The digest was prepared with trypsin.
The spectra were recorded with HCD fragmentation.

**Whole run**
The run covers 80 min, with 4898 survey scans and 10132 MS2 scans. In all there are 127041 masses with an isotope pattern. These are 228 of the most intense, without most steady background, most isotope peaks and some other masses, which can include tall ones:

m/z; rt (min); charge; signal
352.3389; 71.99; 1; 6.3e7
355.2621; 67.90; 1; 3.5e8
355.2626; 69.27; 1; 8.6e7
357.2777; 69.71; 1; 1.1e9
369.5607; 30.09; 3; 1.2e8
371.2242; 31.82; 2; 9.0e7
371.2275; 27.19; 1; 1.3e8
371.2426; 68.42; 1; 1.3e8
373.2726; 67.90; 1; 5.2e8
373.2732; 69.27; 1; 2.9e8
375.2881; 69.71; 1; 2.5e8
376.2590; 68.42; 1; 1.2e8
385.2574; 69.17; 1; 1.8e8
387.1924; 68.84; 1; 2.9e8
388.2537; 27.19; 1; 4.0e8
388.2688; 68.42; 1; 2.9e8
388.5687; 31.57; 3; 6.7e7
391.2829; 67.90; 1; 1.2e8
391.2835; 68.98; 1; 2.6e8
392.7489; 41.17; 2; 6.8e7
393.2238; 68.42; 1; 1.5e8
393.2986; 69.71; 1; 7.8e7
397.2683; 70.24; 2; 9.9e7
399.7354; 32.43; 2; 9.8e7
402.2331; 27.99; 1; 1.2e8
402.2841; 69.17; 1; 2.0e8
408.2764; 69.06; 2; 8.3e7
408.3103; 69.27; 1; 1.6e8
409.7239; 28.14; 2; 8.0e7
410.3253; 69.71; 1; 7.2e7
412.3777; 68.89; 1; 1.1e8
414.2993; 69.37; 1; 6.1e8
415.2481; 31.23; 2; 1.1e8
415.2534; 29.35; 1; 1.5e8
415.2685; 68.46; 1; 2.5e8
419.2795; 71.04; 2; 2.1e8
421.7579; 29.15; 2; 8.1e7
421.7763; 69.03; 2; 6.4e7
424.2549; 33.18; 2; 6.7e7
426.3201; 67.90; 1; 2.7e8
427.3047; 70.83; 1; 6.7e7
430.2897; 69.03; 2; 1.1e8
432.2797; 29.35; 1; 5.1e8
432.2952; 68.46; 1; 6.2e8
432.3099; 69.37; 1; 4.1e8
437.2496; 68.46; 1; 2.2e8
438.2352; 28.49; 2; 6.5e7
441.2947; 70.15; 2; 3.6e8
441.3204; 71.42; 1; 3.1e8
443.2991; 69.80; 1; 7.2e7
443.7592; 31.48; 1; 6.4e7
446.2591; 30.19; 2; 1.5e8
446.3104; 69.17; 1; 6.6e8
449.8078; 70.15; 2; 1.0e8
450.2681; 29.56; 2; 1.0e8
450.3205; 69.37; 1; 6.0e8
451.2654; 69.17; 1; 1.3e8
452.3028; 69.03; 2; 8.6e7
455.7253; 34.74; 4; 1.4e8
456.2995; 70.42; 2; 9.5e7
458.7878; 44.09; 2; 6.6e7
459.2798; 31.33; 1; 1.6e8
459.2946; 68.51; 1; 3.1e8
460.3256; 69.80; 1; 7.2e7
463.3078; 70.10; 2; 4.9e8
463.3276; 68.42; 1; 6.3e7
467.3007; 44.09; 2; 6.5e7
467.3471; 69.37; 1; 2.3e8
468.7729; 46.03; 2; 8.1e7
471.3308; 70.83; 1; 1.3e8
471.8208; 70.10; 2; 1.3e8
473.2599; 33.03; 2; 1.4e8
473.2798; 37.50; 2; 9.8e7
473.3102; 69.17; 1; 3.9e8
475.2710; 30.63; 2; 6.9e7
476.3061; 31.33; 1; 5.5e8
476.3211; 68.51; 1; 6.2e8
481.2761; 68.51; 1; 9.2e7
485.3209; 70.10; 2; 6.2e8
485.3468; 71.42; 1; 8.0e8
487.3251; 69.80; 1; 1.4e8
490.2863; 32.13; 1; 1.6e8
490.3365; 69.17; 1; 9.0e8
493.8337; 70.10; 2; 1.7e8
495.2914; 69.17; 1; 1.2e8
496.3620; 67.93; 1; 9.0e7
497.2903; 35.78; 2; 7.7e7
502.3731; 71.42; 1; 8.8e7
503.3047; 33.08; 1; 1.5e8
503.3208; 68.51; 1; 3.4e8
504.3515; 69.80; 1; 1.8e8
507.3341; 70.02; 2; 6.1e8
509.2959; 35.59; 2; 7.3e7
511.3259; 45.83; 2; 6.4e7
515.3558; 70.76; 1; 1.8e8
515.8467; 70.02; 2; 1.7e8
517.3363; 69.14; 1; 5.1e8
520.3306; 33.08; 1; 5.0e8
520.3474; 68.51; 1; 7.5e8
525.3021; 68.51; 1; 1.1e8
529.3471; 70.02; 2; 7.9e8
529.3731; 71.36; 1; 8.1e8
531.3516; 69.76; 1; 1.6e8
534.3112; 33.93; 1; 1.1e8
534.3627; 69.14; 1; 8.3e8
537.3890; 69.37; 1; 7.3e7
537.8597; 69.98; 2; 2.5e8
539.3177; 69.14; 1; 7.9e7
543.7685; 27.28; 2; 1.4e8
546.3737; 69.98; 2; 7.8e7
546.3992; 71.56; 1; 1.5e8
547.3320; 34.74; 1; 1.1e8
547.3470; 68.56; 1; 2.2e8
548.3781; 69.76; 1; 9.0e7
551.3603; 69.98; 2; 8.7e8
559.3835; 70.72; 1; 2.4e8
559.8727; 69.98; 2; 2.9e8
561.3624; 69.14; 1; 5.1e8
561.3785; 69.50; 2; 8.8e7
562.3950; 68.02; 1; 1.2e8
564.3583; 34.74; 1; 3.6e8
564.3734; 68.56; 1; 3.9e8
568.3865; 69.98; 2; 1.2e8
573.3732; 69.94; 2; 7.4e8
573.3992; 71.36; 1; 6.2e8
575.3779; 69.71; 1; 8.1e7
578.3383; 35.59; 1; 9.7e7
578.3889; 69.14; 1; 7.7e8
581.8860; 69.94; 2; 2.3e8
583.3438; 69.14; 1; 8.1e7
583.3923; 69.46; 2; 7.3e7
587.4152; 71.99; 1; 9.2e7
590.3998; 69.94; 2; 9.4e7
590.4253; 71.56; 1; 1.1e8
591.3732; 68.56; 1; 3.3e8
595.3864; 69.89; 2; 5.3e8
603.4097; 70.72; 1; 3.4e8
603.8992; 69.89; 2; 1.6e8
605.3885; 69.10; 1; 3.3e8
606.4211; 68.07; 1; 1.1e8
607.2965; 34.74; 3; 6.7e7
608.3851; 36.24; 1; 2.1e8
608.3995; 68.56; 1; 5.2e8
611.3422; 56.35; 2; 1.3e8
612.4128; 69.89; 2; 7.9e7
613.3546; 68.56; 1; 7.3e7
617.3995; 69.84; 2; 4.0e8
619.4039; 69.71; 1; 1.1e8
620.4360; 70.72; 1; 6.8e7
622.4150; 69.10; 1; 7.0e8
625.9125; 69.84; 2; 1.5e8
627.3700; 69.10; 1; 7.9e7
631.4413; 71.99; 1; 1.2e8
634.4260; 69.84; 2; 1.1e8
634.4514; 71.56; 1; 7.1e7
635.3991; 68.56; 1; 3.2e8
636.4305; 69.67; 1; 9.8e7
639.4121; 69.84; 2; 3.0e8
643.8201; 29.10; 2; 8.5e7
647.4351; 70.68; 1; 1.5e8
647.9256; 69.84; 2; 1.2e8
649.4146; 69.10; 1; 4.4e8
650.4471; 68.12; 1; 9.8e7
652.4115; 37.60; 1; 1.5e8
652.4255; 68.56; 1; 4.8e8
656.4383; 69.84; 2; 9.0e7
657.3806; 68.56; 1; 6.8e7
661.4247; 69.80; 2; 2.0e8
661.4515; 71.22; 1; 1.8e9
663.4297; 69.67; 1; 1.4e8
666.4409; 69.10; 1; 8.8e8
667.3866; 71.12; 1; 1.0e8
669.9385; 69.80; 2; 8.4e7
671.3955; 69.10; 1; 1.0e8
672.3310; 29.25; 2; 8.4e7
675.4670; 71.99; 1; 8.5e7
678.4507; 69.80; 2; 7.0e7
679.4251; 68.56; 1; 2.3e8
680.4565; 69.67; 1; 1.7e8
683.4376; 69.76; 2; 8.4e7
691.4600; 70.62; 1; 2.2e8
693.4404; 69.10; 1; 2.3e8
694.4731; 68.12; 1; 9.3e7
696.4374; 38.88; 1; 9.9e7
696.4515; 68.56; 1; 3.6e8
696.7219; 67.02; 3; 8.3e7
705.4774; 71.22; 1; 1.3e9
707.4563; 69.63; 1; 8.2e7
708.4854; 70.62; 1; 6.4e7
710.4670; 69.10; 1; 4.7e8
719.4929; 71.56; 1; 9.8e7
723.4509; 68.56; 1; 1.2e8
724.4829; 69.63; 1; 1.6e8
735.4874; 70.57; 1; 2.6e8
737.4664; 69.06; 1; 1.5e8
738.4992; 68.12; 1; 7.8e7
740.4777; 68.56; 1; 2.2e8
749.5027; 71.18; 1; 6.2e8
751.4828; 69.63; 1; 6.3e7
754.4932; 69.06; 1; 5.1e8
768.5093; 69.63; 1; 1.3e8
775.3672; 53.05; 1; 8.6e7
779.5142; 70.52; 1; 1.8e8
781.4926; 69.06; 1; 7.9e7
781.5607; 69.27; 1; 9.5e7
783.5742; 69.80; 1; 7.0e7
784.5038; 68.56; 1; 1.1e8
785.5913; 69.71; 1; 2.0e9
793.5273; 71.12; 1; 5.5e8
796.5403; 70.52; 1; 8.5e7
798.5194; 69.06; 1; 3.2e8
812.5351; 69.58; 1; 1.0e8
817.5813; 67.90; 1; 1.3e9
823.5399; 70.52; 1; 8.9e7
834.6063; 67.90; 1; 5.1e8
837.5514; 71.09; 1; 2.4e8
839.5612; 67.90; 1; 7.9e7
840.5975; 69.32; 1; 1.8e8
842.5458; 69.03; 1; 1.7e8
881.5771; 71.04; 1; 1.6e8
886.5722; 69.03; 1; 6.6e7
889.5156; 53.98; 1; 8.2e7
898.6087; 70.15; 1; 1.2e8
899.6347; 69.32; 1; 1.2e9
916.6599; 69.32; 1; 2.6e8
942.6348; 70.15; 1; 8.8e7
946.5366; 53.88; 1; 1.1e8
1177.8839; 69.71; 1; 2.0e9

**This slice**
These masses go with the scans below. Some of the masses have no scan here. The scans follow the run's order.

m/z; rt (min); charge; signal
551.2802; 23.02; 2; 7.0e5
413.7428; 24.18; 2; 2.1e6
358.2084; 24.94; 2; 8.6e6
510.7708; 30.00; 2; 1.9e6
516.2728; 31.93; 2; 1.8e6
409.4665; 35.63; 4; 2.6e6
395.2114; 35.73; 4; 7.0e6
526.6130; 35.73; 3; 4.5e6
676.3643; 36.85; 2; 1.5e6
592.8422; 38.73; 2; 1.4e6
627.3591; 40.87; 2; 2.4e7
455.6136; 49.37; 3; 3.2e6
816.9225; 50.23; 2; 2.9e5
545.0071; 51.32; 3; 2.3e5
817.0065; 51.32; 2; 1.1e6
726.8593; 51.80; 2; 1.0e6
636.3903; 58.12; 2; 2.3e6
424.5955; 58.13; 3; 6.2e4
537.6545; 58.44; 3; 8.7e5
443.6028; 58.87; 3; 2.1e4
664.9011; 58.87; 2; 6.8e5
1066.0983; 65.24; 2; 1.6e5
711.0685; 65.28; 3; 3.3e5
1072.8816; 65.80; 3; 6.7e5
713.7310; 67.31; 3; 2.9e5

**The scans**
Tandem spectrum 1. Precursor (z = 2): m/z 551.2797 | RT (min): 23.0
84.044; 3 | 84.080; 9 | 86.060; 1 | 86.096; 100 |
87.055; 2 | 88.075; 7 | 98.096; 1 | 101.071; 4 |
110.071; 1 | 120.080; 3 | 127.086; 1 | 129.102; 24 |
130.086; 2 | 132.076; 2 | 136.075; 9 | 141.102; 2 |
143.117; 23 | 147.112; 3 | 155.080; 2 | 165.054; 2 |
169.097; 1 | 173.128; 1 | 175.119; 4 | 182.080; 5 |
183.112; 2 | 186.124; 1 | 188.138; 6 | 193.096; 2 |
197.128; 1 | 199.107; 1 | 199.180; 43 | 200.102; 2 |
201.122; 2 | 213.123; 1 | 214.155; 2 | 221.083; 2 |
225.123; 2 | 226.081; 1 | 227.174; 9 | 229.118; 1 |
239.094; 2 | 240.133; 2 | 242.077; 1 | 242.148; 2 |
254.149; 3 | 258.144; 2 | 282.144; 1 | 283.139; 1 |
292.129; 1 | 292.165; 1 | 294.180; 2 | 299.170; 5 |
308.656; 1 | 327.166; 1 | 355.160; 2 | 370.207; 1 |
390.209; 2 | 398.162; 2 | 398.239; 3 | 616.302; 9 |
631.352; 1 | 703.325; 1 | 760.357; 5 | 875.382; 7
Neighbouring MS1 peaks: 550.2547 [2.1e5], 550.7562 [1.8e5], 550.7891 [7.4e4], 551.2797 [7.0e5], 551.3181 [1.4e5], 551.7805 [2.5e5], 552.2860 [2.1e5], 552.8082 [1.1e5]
Annotation:
* 86.096 = imm L/I
* 199.180 = a(2)
* 227.174 = b(2)
* 616.302 = y(5)
* 875.382 = y(8)
* 760.357 = y(7)
* 175.119 = y(1)
* 84.044 = imm E-H2O
* 390.209 = y(3)
* 201.122 = internal-LD-CO
* 87.055 = imm N
* 308.656 = y(5)++
* 229.118 = internal-LD
Rank 1: ILDGSPENTR - favoured, 70%

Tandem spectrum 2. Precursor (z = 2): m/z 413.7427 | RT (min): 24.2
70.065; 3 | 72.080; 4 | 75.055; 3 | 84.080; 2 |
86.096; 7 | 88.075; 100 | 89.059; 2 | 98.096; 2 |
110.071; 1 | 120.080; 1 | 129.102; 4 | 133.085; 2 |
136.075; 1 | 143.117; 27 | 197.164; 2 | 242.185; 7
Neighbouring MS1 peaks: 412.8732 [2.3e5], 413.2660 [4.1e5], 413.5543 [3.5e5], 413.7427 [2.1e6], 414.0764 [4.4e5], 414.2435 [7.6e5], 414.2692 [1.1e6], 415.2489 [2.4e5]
Annotation: -
Rank 1: unidentified

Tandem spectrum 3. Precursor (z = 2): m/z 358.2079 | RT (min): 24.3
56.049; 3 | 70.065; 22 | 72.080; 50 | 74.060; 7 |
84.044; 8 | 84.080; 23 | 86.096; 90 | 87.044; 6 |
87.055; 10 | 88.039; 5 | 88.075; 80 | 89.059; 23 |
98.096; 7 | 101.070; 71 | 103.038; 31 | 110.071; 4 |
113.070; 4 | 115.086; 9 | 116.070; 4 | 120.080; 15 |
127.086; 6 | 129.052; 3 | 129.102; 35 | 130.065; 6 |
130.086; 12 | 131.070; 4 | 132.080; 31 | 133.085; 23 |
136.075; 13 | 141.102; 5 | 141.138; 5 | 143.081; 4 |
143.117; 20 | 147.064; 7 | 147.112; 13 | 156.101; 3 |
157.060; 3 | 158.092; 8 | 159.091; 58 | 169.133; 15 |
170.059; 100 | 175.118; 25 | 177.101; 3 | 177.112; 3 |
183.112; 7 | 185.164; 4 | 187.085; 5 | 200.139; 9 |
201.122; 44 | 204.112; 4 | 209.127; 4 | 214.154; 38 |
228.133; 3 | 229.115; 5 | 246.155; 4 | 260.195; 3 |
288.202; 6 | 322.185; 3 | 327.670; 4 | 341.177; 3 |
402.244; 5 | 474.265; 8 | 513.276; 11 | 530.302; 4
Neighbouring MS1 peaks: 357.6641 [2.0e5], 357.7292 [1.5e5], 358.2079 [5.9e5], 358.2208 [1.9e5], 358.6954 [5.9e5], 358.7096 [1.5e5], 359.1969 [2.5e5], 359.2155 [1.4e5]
Annotation: -
Rank 1: no peptide assigned

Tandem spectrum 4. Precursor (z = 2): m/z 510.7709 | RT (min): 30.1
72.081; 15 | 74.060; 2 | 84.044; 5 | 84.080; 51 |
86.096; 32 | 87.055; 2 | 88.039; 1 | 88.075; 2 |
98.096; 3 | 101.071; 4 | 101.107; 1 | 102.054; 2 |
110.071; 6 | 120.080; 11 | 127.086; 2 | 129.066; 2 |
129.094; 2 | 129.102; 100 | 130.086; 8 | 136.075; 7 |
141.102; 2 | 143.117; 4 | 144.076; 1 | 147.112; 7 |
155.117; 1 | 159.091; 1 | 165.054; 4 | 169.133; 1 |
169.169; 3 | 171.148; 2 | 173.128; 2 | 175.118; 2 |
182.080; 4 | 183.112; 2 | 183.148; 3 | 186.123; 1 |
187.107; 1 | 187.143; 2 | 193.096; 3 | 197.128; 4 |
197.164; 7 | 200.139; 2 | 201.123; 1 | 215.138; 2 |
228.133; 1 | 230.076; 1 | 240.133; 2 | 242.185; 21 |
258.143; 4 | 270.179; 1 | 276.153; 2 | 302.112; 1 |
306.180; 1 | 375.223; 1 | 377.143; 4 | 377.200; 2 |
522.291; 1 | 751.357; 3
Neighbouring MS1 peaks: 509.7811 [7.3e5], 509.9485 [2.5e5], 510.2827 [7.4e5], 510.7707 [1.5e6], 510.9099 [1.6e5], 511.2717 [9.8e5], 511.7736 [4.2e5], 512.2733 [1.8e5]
Annotation:
* 129.102 = a(1)
* 84.080 = imm K-NH3
* 86.096 = imm L/I
* 242.185 = a(2)
* 72.081 = imm V
* 120.080 = imm F
* 130.086 = y(1)-NH3
* 147.112 = y(1)
* 84.044 = imm E-H2O
* 377.143 = internal-NDF
* 258.143 = y(2)-H2O
* 751.357 = y(6)
* 200.139 = internal-IN-CO
* 87.055 = imm N
* 276.153 = y(2)
* 102.054 = imm E
* 522.291 = y(4)
* 230.076 = internal-ND
* 101.107 = imm K
* 228.133 = internal-IN
* 88.039 = imm D
* 375.223 = y(3)
* 270.179 = b(2)
Rank 1: [Carbamidomethyl]-VINDFVEK - favoured, 75%

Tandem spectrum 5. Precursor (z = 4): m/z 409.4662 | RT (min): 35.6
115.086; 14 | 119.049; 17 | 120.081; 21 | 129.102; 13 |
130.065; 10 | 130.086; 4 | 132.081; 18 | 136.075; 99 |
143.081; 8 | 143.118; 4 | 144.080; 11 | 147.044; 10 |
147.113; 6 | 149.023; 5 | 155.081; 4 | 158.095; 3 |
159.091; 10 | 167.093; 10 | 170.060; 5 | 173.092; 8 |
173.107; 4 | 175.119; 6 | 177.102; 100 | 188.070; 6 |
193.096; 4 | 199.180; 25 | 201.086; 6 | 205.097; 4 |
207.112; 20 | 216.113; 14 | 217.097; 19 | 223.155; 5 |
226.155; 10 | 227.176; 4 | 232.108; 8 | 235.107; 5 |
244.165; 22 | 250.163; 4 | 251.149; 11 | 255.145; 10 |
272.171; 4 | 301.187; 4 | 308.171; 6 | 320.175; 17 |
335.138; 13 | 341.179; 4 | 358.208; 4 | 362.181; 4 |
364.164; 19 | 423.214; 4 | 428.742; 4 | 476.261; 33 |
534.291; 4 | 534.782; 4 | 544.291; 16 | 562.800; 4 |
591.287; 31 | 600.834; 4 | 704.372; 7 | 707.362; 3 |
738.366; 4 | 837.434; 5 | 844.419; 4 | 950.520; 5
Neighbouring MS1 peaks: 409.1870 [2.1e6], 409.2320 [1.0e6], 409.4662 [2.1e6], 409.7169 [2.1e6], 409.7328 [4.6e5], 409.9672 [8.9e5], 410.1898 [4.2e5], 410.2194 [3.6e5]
Annotation:
* 136.075 = imm Y
* 244.165 = y(2)
* 207.112 = a(2)
* 217.097 = b(2)-H2O
* 544.291 = y(4)
* 129.102 = y(1)-H2O
* 159.091 = imm W
* 226.155 = y(2)-H2O
* 147.113 = y(1)
* 950.520 = y(7)
* 837.434 = y(6)
* 235.107 = b(2)
* 130.086 = y(1)-NH3
* 358.208 = y(3)
* 341.179 = y(3)-NH3
* 738.366 = y(5)
* 600.834 = y(9)++
Rank 1: YAAELHLVH[Carbamidomethyl]WNPK - favoured, 75%

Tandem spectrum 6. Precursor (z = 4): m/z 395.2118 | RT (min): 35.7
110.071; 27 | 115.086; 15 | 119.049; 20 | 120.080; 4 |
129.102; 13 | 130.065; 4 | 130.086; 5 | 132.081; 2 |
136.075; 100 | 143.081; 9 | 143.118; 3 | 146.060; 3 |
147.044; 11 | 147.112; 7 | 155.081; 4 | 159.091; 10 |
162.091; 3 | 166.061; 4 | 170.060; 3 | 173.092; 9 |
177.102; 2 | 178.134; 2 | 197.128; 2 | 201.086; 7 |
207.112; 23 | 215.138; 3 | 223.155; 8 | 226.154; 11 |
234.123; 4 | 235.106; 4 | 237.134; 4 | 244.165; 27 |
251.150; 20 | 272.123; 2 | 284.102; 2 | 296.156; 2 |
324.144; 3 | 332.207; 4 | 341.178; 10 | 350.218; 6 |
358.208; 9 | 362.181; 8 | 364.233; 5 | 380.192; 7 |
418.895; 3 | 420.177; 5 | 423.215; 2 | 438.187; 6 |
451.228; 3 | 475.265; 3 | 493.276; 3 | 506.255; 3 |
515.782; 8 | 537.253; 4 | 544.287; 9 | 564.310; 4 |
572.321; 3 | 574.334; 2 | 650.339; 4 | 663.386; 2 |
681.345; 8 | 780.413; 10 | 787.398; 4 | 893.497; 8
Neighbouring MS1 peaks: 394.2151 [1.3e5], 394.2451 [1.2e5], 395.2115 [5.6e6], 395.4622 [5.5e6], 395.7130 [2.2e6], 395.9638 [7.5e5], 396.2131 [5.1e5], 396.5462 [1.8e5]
Annotation:
* 136.075 = imm Y
* 110.071 = imm H
* 244.165 = y(2)
* 207.112 = a(2)
* 251.150 = internal-LH
* 115.086 = internal-AA-CO
* 129.102 = y(1)-H2O
* 226.154 = y(2)-H2O
* 341.178 = y(5)++
* 159.091 = imm W
* 780.413 = y(6)
* 544.287 = y(4)
* 358.208 = y(3)
* 143.081 = internal-AA
* 173.092 = internal-AE-CO
* 681.345 = y(5)
* 515.782 = y(8)++
* 223.155 = internal-LH-CO
* 362.181 = internal-ELH-H2O
* 893.497 = y(7)
* 147.112 = y(1)
* 201.086 = internal-AE
* 380.192 = internal-ELH
* 350.218 = internal-HLV
* 438.187 = internal-HWN
* 364.233 = internal-LHL
* 130.086 = y(1)-NH3
* 235.106 = b(2)
* 537.253 = internal-VHWN
* 237.134 = internal-VH
* 324.144 = internal-HW
* 451.228 = internal-AELH
* 572.321 = y(9)++
* 493.276 = internal-ELHL
* 423.215 = internal-VHW
* 272.123 = internal-AAE
Rank 1: YAAELHLVHWNPK - secure, 99%

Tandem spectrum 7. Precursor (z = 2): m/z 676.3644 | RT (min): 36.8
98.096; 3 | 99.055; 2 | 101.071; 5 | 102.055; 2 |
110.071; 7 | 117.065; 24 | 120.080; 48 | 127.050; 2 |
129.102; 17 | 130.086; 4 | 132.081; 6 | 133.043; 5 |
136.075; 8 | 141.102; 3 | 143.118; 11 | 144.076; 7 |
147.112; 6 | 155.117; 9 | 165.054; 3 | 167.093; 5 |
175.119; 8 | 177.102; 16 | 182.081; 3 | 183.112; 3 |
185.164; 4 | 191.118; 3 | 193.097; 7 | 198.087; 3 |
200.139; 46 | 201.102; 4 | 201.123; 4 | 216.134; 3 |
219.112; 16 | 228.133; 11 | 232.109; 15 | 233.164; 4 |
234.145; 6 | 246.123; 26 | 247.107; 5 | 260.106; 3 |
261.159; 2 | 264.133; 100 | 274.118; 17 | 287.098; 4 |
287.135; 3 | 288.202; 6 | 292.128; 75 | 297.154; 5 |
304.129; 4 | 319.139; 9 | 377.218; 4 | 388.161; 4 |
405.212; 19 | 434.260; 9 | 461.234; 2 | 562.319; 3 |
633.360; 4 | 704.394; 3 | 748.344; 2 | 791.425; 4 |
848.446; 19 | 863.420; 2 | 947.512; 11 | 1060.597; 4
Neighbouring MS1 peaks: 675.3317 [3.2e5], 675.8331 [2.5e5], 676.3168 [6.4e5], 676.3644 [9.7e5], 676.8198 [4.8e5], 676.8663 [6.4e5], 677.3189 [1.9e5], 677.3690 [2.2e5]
Annotation:
* 264.133 = a(2)
* 292.128 = b(2)
* 120.080 = imm F
* 117.065 = a(1)
* 848.446 = y(9)
* 405.212 = b(3)
* 129.102 = y(1)-H2O
* 274.118 = b(2)-H2O
* 947.512 = y(10)
* 434.260 = y(4)
* 234.145 = y(2)
* 147.112 = y(1)
* 101.071 = imm Q
* 633.360 = y(6)
* 1060.597 = y(11)
* 201.123 = internal-SL
* 130.086 = y(1)-NH3
* 233.164 = internal-FL-CO
* 377.218 = a(3)
* 791.425 = y(8)
* 704.394 = y(7)
* 216.134 = y(2)-H2O
* 183.112 = internal-SL-H2O
* 287.135 = internal-AQS
* 562.319 = y(5)
* 261.159 = internal-FL
Rank 1: [Carbamidomethyl]-SFLVGSAAQSLSK - favoured, 70%

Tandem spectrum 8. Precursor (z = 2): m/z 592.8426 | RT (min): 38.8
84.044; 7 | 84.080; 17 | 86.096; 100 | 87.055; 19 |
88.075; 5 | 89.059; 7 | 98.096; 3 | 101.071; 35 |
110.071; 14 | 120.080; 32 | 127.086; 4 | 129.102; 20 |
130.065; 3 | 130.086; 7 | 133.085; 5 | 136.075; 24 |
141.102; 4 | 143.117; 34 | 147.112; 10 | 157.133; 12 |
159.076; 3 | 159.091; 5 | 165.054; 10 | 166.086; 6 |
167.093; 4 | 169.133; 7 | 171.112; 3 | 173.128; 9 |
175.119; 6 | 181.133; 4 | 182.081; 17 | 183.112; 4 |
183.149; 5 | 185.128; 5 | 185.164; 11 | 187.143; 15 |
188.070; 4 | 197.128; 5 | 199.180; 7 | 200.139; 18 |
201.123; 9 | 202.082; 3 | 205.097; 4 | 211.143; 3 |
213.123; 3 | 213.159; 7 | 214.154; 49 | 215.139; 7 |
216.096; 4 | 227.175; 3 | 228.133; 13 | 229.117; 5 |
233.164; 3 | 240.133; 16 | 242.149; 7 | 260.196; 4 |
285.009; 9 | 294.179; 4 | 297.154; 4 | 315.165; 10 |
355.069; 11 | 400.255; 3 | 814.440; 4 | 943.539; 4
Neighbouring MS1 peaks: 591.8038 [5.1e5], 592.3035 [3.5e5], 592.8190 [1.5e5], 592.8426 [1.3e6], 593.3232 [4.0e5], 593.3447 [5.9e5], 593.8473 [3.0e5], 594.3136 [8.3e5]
Annotation: -
Rank 1: no peptide assigned

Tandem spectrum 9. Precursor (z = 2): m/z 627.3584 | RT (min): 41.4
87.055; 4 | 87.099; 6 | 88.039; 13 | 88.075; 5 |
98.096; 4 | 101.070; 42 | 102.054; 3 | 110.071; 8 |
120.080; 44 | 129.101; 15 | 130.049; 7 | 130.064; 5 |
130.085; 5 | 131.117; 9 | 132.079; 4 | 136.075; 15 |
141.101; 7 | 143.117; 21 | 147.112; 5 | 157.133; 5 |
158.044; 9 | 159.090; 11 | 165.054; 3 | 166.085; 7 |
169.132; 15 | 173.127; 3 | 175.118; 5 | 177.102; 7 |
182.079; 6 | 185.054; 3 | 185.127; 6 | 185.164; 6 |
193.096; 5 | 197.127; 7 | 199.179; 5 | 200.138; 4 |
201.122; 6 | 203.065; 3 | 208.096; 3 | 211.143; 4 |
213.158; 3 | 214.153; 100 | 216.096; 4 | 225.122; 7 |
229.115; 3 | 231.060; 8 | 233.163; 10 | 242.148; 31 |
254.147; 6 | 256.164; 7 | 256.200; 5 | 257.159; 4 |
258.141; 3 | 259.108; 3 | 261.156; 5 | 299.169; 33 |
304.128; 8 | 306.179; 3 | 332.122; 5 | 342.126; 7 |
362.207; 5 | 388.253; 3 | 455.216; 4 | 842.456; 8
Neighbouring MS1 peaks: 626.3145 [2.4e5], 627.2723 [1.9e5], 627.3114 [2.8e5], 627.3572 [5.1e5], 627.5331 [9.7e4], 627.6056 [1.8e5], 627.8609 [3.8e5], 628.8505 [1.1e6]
Annotation:
* 214.153 = a(2)
* 101.070 = a(1)
* 299.169 = b(3)
* 242.148 = b(2)
* 129.101 = y(1)-H2O
* 88.039 = imm D
* 842.456 = y(7)
* 342.126 = internal-PED
* 130.085 = y(1)-NH3
* 147.112 = y(1)
* 257.159 = y(2)-H2O
* 258.141 = y(2)-NH3
* 102.054 = imm E
* 388.253 = y(3)
Rank 1: [Carbamidomethyl]-AIGLPEDLIQK - uncertain, 50%

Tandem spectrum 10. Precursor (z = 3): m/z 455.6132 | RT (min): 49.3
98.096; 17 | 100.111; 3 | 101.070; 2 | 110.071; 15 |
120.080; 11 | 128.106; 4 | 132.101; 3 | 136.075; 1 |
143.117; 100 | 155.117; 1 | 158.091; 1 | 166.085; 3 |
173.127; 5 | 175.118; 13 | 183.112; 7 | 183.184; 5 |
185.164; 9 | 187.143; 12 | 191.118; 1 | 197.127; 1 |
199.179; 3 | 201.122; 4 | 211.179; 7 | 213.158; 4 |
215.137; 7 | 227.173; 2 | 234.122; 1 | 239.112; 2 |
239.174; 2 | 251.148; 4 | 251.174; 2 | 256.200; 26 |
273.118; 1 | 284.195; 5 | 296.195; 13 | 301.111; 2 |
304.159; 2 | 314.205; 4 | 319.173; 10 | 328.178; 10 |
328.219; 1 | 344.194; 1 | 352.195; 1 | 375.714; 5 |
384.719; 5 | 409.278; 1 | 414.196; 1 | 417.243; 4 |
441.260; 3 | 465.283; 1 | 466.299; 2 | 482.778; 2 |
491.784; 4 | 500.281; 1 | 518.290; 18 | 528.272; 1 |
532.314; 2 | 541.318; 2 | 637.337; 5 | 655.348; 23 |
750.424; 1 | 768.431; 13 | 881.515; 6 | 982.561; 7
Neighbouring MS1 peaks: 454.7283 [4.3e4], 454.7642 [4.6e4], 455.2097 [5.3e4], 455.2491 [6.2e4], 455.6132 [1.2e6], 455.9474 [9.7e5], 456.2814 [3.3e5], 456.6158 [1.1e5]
Annotation:
* 143.117 = a(1)
* 256.200 = a(2)
* 655.348 = y(5)
* 518.290 = y(4)
* 110.071 = imm H
* 296.195 = internal-LVT-H2O
* 175.118 = y(1)
* 768.431 = y(6)
* 187.143 = internal-TL-CO
* 328.178 = y(5)++
* 319.173 = y(5)-H2O++
* 185.164 = internal-LV-CO
* 215.137 = internal-TL
* 982.561 = y(8)
* 183.112 = internal-VT-H2O
* 881.515 = y(7)
* 637.337 = y(5)-H2O
* 173.127 = internal-VT-CO
* 384.719 = y(6)++
* 375.714 = y(6)-H2O++
* 284.195 = b(2)
* 201.122 = internal-VT
* 417.243 = y(3)
* 491.784 = y(8)++
* 251.148 = internal-LH
* 213.158 = internal-LV
* 314.205 = internal-LVT
* 199.179 = internal-LL-CO
* 441.260 = y(7)++
* 239.112 = internal-HT
* 541.318 = y(9)++
* 482.778 = y(8)-H2O++
* 304.159 = y(2)
* 227.173 = internal-LL
* 466.299 = b(4)-H2O
* 532.314 = y(9)-H2O++
* 500.281 = y(4)-H2O
* 750.424 = y(6)-H2O
* 158.091 = y(1)-NH3
* 328.219 = internal-TLL
* 197.127 = internal-TL-H2O
* 352.195 = internal-LHT
Rank 1: [Carbamidomethyl]-ILVTLLHTLER - favoured, 70%

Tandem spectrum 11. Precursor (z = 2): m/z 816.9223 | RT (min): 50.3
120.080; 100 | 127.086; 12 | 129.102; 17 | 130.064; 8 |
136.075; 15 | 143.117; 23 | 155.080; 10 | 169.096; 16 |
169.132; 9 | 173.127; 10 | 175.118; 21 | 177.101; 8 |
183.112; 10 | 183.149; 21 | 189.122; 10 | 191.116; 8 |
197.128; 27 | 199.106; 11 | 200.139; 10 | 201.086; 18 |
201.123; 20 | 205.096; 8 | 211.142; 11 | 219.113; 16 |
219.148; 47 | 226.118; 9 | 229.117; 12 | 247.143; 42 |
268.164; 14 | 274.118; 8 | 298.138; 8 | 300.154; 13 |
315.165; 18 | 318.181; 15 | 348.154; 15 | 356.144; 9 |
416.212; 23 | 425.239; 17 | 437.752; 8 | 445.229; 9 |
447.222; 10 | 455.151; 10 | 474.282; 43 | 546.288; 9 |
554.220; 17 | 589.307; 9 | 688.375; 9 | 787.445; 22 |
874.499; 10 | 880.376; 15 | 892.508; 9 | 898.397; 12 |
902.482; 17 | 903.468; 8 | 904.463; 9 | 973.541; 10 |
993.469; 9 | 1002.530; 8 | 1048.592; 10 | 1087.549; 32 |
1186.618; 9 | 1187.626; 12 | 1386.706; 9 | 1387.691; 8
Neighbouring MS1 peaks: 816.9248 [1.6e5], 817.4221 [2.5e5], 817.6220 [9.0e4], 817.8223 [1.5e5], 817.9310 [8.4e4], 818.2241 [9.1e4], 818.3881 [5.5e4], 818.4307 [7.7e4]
Annotation:
* 120.080 = imm F
* 219.148 = a(2)
* 474.282 = y(3)
* 247.143 = b(2)
* 1087.549 = y(9)
* 787.445 = y(6)
* 175.118 = y(1)
* 348.154 = internal-FAE
* 318.181 = b(3)
* 300.154 = internal-AEV
* 1187.626 = y(10) isotope
* 447.222 = b(4)
* 546.288 = b(5)
* 1186.618 = y(10)
* 589.307 = y(4)
* 1386.706 = y(12)
* 688.375 = y(5)
Rank 1: VFAEVNADVVDWIR - secure, 99%

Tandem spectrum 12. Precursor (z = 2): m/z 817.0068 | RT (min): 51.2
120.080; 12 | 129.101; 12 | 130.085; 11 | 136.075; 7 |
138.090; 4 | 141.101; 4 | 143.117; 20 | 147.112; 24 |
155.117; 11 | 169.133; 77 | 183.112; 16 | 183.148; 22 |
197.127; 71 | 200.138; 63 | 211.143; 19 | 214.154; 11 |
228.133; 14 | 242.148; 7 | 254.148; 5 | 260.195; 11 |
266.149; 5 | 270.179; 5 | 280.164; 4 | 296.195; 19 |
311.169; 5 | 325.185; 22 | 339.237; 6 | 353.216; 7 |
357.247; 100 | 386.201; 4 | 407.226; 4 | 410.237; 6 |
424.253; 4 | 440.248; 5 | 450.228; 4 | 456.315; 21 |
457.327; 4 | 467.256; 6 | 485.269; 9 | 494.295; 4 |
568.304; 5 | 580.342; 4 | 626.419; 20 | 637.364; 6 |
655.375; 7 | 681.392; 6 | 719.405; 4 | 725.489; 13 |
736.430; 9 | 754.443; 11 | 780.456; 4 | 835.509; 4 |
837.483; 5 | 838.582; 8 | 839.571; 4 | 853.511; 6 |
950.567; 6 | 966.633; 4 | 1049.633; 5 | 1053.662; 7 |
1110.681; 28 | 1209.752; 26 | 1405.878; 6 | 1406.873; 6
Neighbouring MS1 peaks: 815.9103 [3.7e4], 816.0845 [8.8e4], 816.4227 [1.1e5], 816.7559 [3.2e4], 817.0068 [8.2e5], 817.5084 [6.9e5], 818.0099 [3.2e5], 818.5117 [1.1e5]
Annotation:
* 357.247 = y(3)
* 169.133 = internal-PV-CO
* 197.127 = internal-PV
* 200.138 = a(2)
* 1110.681 = y(11)
* 1209.752 = y(12)
* 147.112 = y(1)
* 183.148 = internal-LP-CO
* 325.185 = b(3)
* 456.315 = y(4)
* 626.419 = y(6)
* 296.195 = internal-PVV
* 211.143 = internal-LP
* 228.133 = b(2)
* 725.489 = y(7)
* 129.101 = y(1)-H2O
* 130.085 = y(1)-NH3
* 260.195 = y(2)
* 214.154 = internal-QL-CO
* 1053.662 = y(10)
* 242.148 = internal-QL
* 353.216 = internal-PVVG
* 1406.873 = y(14) isotope
* 1405.878 = y(14)
* 339.237 = y(3)-H2O
* 440.248 = internal-PVVGS
* 270.179 = internal-LVG
* 568.304 = internal-PVVGSQ
* 386.201 = internal-GSQL
* 966.633 = y(9)
* 407.226 = b(4)-NH3
* 580.342 = b(6)
* 424.253 = b(4)
Rank 1: NLPVVGSQLVGLVPLK - secure, 99%

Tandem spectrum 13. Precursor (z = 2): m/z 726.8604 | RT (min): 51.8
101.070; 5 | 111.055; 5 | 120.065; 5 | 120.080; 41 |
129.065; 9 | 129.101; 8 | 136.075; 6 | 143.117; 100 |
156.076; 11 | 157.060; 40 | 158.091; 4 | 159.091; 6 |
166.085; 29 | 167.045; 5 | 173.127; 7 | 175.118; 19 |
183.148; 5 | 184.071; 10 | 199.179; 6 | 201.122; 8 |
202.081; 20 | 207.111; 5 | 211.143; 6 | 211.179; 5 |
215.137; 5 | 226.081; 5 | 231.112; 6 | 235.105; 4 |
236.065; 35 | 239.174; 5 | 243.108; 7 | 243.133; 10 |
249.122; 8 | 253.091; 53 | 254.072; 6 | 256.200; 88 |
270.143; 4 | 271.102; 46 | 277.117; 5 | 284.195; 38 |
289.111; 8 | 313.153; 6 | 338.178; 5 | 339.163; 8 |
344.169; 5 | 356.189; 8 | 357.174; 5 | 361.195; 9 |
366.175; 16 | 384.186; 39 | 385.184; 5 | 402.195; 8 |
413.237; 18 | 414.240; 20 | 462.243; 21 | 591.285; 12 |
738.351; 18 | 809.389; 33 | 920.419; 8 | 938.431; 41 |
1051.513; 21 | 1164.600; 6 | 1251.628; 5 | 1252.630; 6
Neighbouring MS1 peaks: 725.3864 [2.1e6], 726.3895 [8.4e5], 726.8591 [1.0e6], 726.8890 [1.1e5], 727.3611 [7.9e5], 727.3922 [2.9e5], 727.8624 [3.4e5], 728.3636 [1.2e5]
Annotation:
* 271.102 = b(3)-H2O
* 120.080 = imm F
* 938.431 = y(7)
* 384.186 = b(4)-H2O
* 809.389 = y(6)
* 1051.513 = y(8)
* 462.243 = y(3)
* 202.081 = b(2)
* 175.118 = y(1)
* 738.351 = y(5)
* 591.285 = y(4)
* 184.071 = b(2)-H2O
* 361.195 = y(2)
* 289.111 = b(3)
* 920.419 = y(7)-H2O
* 402.195 = b(4)
* 1164.600 = y(9)
* 159.091 = imm W
* 1252.630 = y(10) isotope
* 1251.628 = y(10)
* 344.169 = y(2)-NH3
* 158.091 = y(1)-NH3
Rank 1: [Carbamidomethyl]-GSSLIEAFETWR - favoured, 70%

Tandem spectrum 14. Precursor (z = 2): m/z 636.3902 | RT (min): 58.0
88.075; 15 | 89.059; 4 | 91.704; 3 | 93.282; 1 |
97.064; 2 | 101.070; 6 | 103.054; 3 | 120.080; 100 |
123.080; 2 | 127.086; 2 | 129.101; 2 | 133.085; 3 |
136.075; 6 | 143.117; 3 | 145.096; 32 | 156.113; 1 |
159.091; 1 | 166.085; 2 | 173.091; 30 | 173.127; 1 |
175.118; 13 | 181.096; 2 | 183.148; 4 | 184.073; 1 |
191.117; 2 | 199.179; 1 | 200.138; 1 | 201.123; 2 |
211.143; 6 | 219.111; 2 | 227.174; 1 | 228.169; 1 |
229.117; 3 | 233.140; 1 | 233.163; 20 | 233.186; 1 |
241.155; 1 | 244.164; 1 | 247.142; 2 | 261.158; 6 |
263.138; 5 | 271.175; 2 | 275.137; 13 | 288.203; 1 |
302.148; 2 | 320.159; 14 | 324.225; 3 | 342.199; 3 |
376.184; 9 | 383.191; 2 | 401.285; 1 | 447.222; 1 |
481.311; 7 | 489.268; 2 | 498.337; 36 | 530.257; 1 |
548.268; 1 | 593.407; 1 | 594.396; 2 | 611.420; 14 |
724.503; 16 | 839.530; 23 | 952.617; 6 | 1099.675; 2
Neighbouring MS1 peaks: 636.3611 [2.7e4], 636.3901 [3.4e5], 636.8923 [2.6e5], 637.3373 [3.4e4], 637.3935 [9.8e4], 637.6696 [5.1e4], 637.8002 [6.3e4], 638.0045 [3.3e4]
Annotation:
* 120.080 = imm F
* 498.337 = y(4)
* 145.096 = a(2)
* 173.091 = b(2)
* 839.530 = y(7)
* 233.163 = internal-FL-CO
* 724.503 = y(6)
* 320.159 = b(3)
* 611.420 = y(5)
* 175.118 = y(1)
* 376.184 = internal-FLD
* 481.311 = y(4)-NH3
* 261.158 = internal-FL
* 952.617 = y(8)
* 211.143 = internal-LP
* 183.148 = internal-LP-CO
* 342.199 = internal-LDL
* 229.117 = internal-LD
* 324.225 = internal-LLP
* 219.111 = internal-AF
* 201.123 = internal-LD-CO
* 271.175 = y(2)-NH3
* 302.148 = b(3)-H2O
* 1099.675 = y(9)
* 191.117 = internal-AF-CO
* 489.268 = internal-FLDL
* 594.396 = y(5)-NH3
* 288.203 = y(2)
* 401.285 = y(3)
* 199.179 = internal-LL-CO
* 548.268 = b(5)
* 530.257 = b(5)-H2O
* 447.222 = internal-AFLD
* 227.174 = internal-LL
Rank 1: TAFLDLLPLIR - secure, 99%

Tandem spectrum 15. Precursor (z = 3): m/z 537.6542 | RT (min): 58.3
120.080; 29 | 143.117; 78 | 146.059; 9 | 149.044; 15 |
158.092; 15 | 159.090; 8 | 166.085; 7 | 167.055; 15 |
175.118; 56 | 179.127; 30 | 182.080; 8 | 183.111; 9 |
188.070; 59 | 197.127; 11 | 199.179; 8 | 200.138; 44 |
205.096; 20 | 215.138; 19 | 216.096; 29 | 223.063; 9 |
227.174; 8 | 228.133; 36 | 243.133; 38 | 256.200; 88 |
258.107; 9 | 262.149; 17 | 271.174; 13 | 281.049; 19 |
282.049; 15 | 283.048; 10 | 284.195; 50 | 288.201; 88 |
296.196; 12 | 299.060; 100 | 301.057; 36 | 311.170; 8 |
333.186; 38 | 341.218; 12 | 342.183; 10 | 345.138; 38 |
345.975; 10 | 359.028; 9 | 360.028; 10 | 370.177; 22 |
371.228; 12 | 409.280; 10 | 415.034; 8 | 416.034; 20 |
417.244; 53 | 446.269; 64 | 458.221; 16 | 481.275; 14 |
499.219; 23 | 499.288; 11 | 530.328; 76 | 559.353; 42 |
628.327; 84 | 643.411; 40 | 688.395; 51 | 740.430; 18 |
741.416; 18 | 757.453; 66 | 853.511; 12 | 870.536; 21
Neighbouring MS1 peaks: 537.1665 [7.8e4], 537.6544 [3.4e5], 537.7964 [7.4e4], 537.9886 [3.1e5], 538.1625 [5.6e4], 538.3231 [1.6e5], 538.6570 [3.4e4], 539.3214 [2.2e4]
Annotation:
* 256.200 = a(2)
* 288.201 = y(2)
* 628.327 = b(5)
* 143.117 = a(1)
* 530.328 = y(4)
* 757.453 = y(6)
* 175.118 = y(1)
* 417.244 = y(3)
* 284.195 = b(2)
* 200.138 = internal-LN-CO
* 643.411 = y(5)
* 345.138 = internal-SQE
* 243.133 = internal-EI
* 228.133 = internal-LN
* 216.096 = internal-SQ
* 870.536 = y(7)
* 215.138 = internal-EI-CO
* 740.430 = y(6)-NH3
* 741.416 = b(6)
* 458.221 = internal-ISQE
* 158.092 = y(1)-NH3
* 481.275 = b(4)-H2O
* 271.174 = y(2)-NH3
* 371.228 = b(3)
* 853.511 = y(7)-NH3
* 341.218 = internal-ILN
* 499.288 = b(4)
* 258.107 = internal-QE
* 227.174 = internal-IL
* 199.179 = internal-IL-CO
Rank 1: [Carbamidomethyl]-IISQEILNLIELR - favoured, 70%

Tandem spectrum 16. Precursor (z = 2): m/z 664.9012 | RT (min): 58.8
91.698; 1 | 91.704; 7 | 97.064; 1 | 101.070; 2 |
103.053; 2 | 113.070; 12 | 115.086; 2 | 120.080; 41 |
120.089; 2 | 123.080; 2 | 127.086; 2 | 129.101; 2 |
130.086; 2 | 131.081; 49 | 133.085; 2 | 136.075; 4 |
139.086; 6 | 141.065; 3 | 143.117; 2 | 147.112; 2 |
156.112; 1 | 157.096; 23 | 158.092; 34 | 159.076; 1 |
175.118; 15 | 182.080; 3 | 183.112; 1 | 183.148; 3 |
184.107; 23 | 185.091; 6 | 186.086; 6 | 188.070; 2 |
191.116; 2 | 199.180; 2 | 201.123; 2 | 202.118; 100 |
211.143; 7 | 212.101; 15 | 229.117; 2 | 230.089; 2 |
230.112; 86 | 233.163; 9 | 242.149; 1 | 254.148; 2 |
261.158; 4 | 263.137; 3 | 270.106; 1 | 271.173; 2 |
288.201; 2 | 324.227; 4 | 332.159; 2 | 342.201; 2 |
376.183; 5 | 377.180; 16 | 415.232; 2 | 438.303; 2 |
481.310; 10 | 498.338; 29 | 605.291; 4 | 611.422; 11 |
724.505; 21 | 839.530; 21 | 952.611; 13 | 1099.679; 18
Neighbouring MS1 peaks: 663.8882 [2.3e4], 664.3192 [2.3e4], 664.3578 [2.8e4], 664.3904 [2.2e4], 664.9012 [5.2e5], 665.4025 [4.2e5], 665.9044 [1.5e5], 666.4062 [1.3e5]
Against scan 14, this peptide measures about 57.02 Da heavier. The peaks in common include that scan's y(1), y(2), y(4), y(5), y(6), y(7), y(8) and y(9). Moved by the same mass: that scan's b(2) to 230.112, b(3) to 377.180, b(5) to 605.291.
Annotation:
* 202.118 = a(2)
* 230.112 = b(2)
* 131.081 = a(1)
* 120.080 = imm F
* 158.092 = y(1)-NH3
* 498.338 = y(4)
* 839.530 = y(7)
* 724.505 = y(6)
* 1099.679 = y(9)
* 377.180 = b(3)
* 212.101 = b(2)-H2O
* 175.118 = y(1)
* 952.611 = y(8)
* 611.422 = y(5)
* 481.310 = y(4)-NH3
* 233.163 = internal-FL-CO
* 211.143 = internal-LP
* 376.183 = internal-FLD
* 605.291 = b(5)
* 324.227 = internal-LLP
* 261.158 = internal-FL
* 183.148 = internal-LP-CO
* 288.201 = y(2)
* 201.123 = internal-LD-CO
* 229.117 = internal-LD
* 271.173 = y(2)-NH3
* 342.201 = internal-LDL
* 159.076 = b(1)
Rank 1: [Carbamidomethyl]-TAFLDLLPLIR - probable, 90%

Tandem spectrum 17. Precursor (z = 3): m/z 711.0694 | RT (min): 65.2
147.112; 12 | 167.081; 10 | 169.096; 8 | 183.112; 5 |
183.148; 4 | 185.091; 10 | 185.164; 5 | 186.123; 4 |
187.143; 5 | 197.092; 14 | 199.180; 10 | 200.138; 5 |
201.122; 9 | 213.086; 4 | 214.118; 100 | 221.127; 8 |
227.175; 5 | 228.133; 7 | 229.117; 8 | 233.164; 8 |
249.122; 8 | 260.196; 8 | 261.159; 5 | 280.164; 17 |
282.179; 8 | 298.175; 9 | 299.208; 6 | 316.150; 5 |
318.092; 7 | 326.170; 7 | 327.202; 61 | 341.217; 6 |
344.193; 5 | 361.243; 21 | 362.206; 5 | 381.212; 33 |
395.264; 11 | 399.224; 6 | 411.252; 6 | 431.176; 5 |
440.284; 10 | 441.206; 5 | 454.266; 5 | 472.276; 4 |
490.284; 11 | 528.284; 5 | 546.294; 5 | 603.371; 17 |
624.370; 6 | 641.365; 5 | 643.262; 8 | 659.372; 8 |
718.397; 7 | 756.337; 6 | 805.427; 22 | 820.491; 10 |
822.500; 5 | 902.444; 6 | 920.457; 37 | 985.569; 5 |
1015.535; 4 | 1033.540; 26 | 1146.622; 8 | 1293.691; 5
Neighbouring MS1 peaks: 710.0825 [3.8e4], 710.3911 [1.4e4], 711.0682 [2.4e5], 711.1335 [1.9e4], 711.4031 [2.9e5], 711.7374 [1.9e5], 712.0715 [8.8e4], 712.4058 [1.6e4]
Annotation:
* 214.118 = b(2)
* 327.202 = b(3)
* 920.457 = y(8)
* 1033.540 = y(9)
* 805.427 = y(7)
* 361.243 = y(3)
* 603.371 = y(5)
* 280.164 = internal-IPS-H2O
* 197.092 = b(2)-NH3
* 147.112 = y(1)
* 490.284 = y(4)
* 440.284 = b(4)
* 185.091 = internal-PS
* 167.081 = internal-PS-H2O
* 199.180 = internal-II-CO
* 820.491 = b(8)-H2O
* 201.122 = internal-SL
* 298.175 = internal-IPS
* 260.196 = y(2)
* 233.164 = internal-FL-CO
* 659.372 = internal-PSLTFL
* 221.127 = internal-TF-CO
* 1146.622 = y(10)
* 249.122 = internal-TF
* 229.117 = internal-LD
* 718.397 = y(6)
* 228.133 = internal-NI
* 318.092 = internal-DSD
* 624.370 = b(6)
* 902.444 = y(8)-H2O
* 341.217 = internal-NII
* 399.224 = internal-PSLT
* 299.208 = a(3)
* 431.176 = internal-LDSD
* 261.159 = internal-FL
* 344.193 = internal-LTF-H2O
* 985.569 = b(9)
* 1293.691 = y(11)
* 316.150 = internal-LDS
* 227.175 = internal-II
* 183.112 = internal-SL-H2O
* 362.206 = internal-LTF
* 200.138 = internal-NI-CO
* 546.294 = internal-PSLTF
* 472.276 = y(4)-H2O
* 1015.535 = y(9)-H2O
* 186.123 = a(2)
Rank 1: VNIIPSLTFLLDSDLETLK - secure, 99%

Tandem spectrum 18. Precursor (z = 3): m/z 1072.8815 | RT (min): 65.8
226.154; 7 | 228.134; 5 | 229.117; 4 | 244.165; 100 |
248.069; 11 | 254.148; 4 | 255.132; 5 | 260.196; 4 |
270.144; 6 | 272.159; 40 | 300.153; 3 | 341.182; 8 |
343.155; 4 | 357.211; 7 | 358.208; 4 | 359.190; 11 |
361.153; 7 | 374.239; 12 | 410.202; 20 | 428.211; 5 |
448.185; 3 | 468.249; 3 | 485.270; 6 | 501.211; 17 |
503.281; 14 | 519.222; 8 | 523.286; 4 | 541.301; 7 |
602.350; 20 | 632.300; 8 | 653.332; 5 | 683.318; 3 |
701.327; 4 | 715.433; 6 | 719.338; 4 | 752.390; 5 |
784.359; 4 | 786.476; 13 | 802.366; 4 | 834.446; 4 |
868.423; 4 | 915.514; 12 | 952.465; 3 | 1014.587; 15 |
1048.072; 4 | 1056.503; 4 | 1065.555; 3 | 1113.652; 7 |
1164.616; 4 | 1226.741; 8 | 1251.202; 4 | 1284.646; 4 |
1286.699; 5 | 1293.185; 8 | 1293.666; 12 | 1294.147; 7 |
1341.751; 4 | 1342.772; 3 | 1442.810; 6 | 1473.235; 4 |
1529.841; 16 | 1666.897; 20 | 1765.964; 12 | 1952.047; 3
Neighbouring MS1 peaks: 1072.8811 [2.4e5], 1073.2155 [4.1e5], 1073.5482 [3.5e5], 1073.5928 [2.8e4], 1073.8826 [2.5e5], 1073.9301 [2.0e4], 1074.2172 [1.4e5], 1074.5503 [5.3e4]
Annotation:
* 244.165 = a(2)
* 272.159 = b(2)
* 1666.897 = y(15)
* 602.350 = y(5)
* 501.211 = b(4)-H2O
* 1529.841 = y(14)
* 1014.587 = y(9)
* 503.281 = y(4)
* 786.476 = y(7)
* 374.239 = y(3)
* 915.514 = y(8)
* 1765.964 = y(16)
* 248.069 = internal-SC[Carbamidomethyl]
* 359.190 = b(3)
* 1226.741 = y(11)
* 519.222 = b(4)
* 341.182 = b(3)-H2O
* 1293.185 = y(25)++
* 632.300 = b(5)
* 361.153 = internal-LSC[Carbamidomethyl]
* 357.211 = y(3)-NH3
* 1113.652 = y(10)
* 715.433 = y(6)
* 485.270 = y(4)-H2O
* 1442.810 = y(13)
* 228.134 = internal-NL
* 1473.235 = y(28)++
* 260.196 = y(2)
* 1284.646 = y(25)-NH3++
* 254.148 = b(2)-H2O
* 701.327 = b(6)-H2O
* 229.117 = internal-DL
* 802.366 = b(7)-H2O
* 1341.751 = y(12)
* 719.338 = b(6)
* 448.185 = internal-SC[Carbamidomethyl]LS
* 300.153 = internal-VEA
* 1952.047 = y(18)
Rank 1: [Carbamidomethyl]-TLSC[Carbamidomethyl]LSTSTDAASVVHSTDLVVEAIVENLK - favoured, 70%

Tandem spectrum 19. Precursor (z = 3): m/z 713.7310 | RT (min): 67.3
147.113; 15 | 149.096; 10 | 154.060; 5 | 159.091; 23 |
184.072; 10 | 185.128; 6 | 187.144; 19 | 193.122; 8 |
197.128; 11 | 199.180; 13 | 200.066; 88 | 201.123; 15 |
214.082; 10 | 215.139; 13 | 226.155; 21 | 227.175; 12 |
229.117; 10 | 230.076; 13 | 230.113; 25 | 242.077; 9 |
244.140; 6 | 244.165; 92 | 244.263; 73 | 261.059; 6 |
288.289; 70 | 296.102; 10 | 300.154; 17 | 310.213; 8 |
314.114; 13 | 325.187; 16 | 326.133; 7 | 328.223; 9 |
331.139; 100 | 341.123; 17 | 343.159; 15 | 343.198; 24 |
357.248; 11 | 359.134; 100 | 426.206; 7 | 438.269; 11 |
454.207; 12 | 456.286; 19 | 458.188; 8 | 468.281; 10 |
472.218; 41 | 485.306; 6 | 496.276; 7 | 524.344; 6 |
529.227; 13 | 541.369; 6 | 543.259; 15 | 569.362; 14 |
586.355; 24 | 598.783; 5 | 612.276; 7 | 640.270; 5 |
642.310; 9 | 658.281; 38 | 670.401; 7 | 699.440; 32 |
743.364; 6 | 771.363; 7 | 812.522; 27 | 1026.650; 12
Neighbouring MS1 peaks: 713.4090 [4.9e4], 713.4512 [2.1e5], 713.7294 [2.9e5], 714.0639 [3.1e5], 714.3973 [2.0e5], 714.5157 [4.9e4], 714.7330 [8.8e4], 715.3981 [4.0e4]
Annotation:
* 331.139 = a(2)
* 359.134 = b(2)
* 244.165 = y(2)
* 472.218 = b(3)
* 658.281 = b(5)
* 699.440 = y(6)
* 812.522 = y(7)
* 230.113 = internal-TQ
* 586.355 = y(5)
* 343.198 = internal-LTQ
* 159.091 = imm W
* 226.155 = y(2)-H2O
* 187.144 = internal-IT-CO
* 341.123 = b(2)-H2O
* 300.154 = internal-LAD
* 325.187 = internal-LTQ-H2O
* 201.123 = internal-DI-CO
* 147.113 = y(1)
* 543.259 = b(4)
* 343.159 = internal-DIN
* 230.076 = internal-ND
* 215.139 = internal-IT
* 199.180 = internal-IL-CO
* 1026.650 = y(9)
* 454.207 = b(3)-H2O
* 227.175 = internal-IL
* 357.248 = y(3)
* 197.128 = internal-IT-H2O
* 229.117 = internal-DI
* 468.281 = y(4)-NH3
* 328.223 = internal-ITI
* 458.188 = internal-DIND
* 310.213 = internal-ITI-H2O
* 771.363 = b(6)
* 485.306 = y(4)
* 185.128 = internal-LA
* 640.270 = b(5)-H2O
Rank 1: [Carbamidomethyl]-DWLADINDITILLTQIPK - favoured, 75%

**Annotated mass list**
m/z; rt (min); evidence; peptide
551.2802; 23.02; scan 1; ILDGSPENTR (uncertain)
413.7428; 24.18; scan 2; no label
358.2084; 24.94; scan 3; no label
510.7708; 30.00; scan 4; [Carbamidomethyl]-VINDFVEK (uncertain)
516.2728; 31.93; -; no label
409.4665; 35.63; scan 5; YAAELHLVH[Carbamidomethyl]WNPK (uncertain)
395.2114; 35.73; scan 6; YAAELHLVHWNPK
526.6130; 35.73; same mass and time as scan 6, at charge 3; YAAELHLVHWNPK
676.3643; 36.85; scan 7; [Carbamidomethyl]-SFLVGSAAQSLSK (uncertain)
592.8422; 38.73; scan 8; no label
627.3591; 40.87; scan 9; [Carbamidomethyl]-AIGLPEDLIQK (only a guess)
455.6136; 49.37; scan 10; [Carbamidomethyl]-ILVTLLHTLER (uncertain)
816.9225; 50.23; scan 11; VFAEVNADVVDWIR
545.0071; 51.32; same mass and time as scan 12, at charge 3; NLPVVGSQLVGLVPLK
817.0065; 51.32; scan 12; NLPVVGSQLVGLVPLK
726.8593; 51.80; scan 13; [Carbamidomethyl]-GSSLIEAFETWR (uncertain)
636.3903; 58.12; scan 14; TAFLDLLPLIR
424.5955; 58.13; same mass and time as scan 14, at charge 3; TAFLDLLPLIR
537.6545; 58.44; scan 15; [Carbamidomethyl]-IISQEILNLIELR (uncertain)
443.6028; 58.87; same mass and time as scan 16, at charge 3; [Carbamidomethyl]-TAFLDLLPLIR
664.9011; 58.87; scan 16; [Carbamidomethyl]-TAFLDLLPLIR
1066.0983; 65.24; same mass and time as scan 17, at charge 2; VNIIPSLTFLLDSDLETLK
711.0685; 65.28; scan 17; VNIIPSLTFLLDSDLETLK
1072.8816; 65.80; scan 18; [Carbamidomethyl]-TLSC[Carbamidomethyl]LSTSTDAASVVHSTDLVVEAIVENLK (uncertain)
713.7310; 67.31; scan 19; [Carbamidomethyl]-DWLADINDITILLTQIPK (uncertain)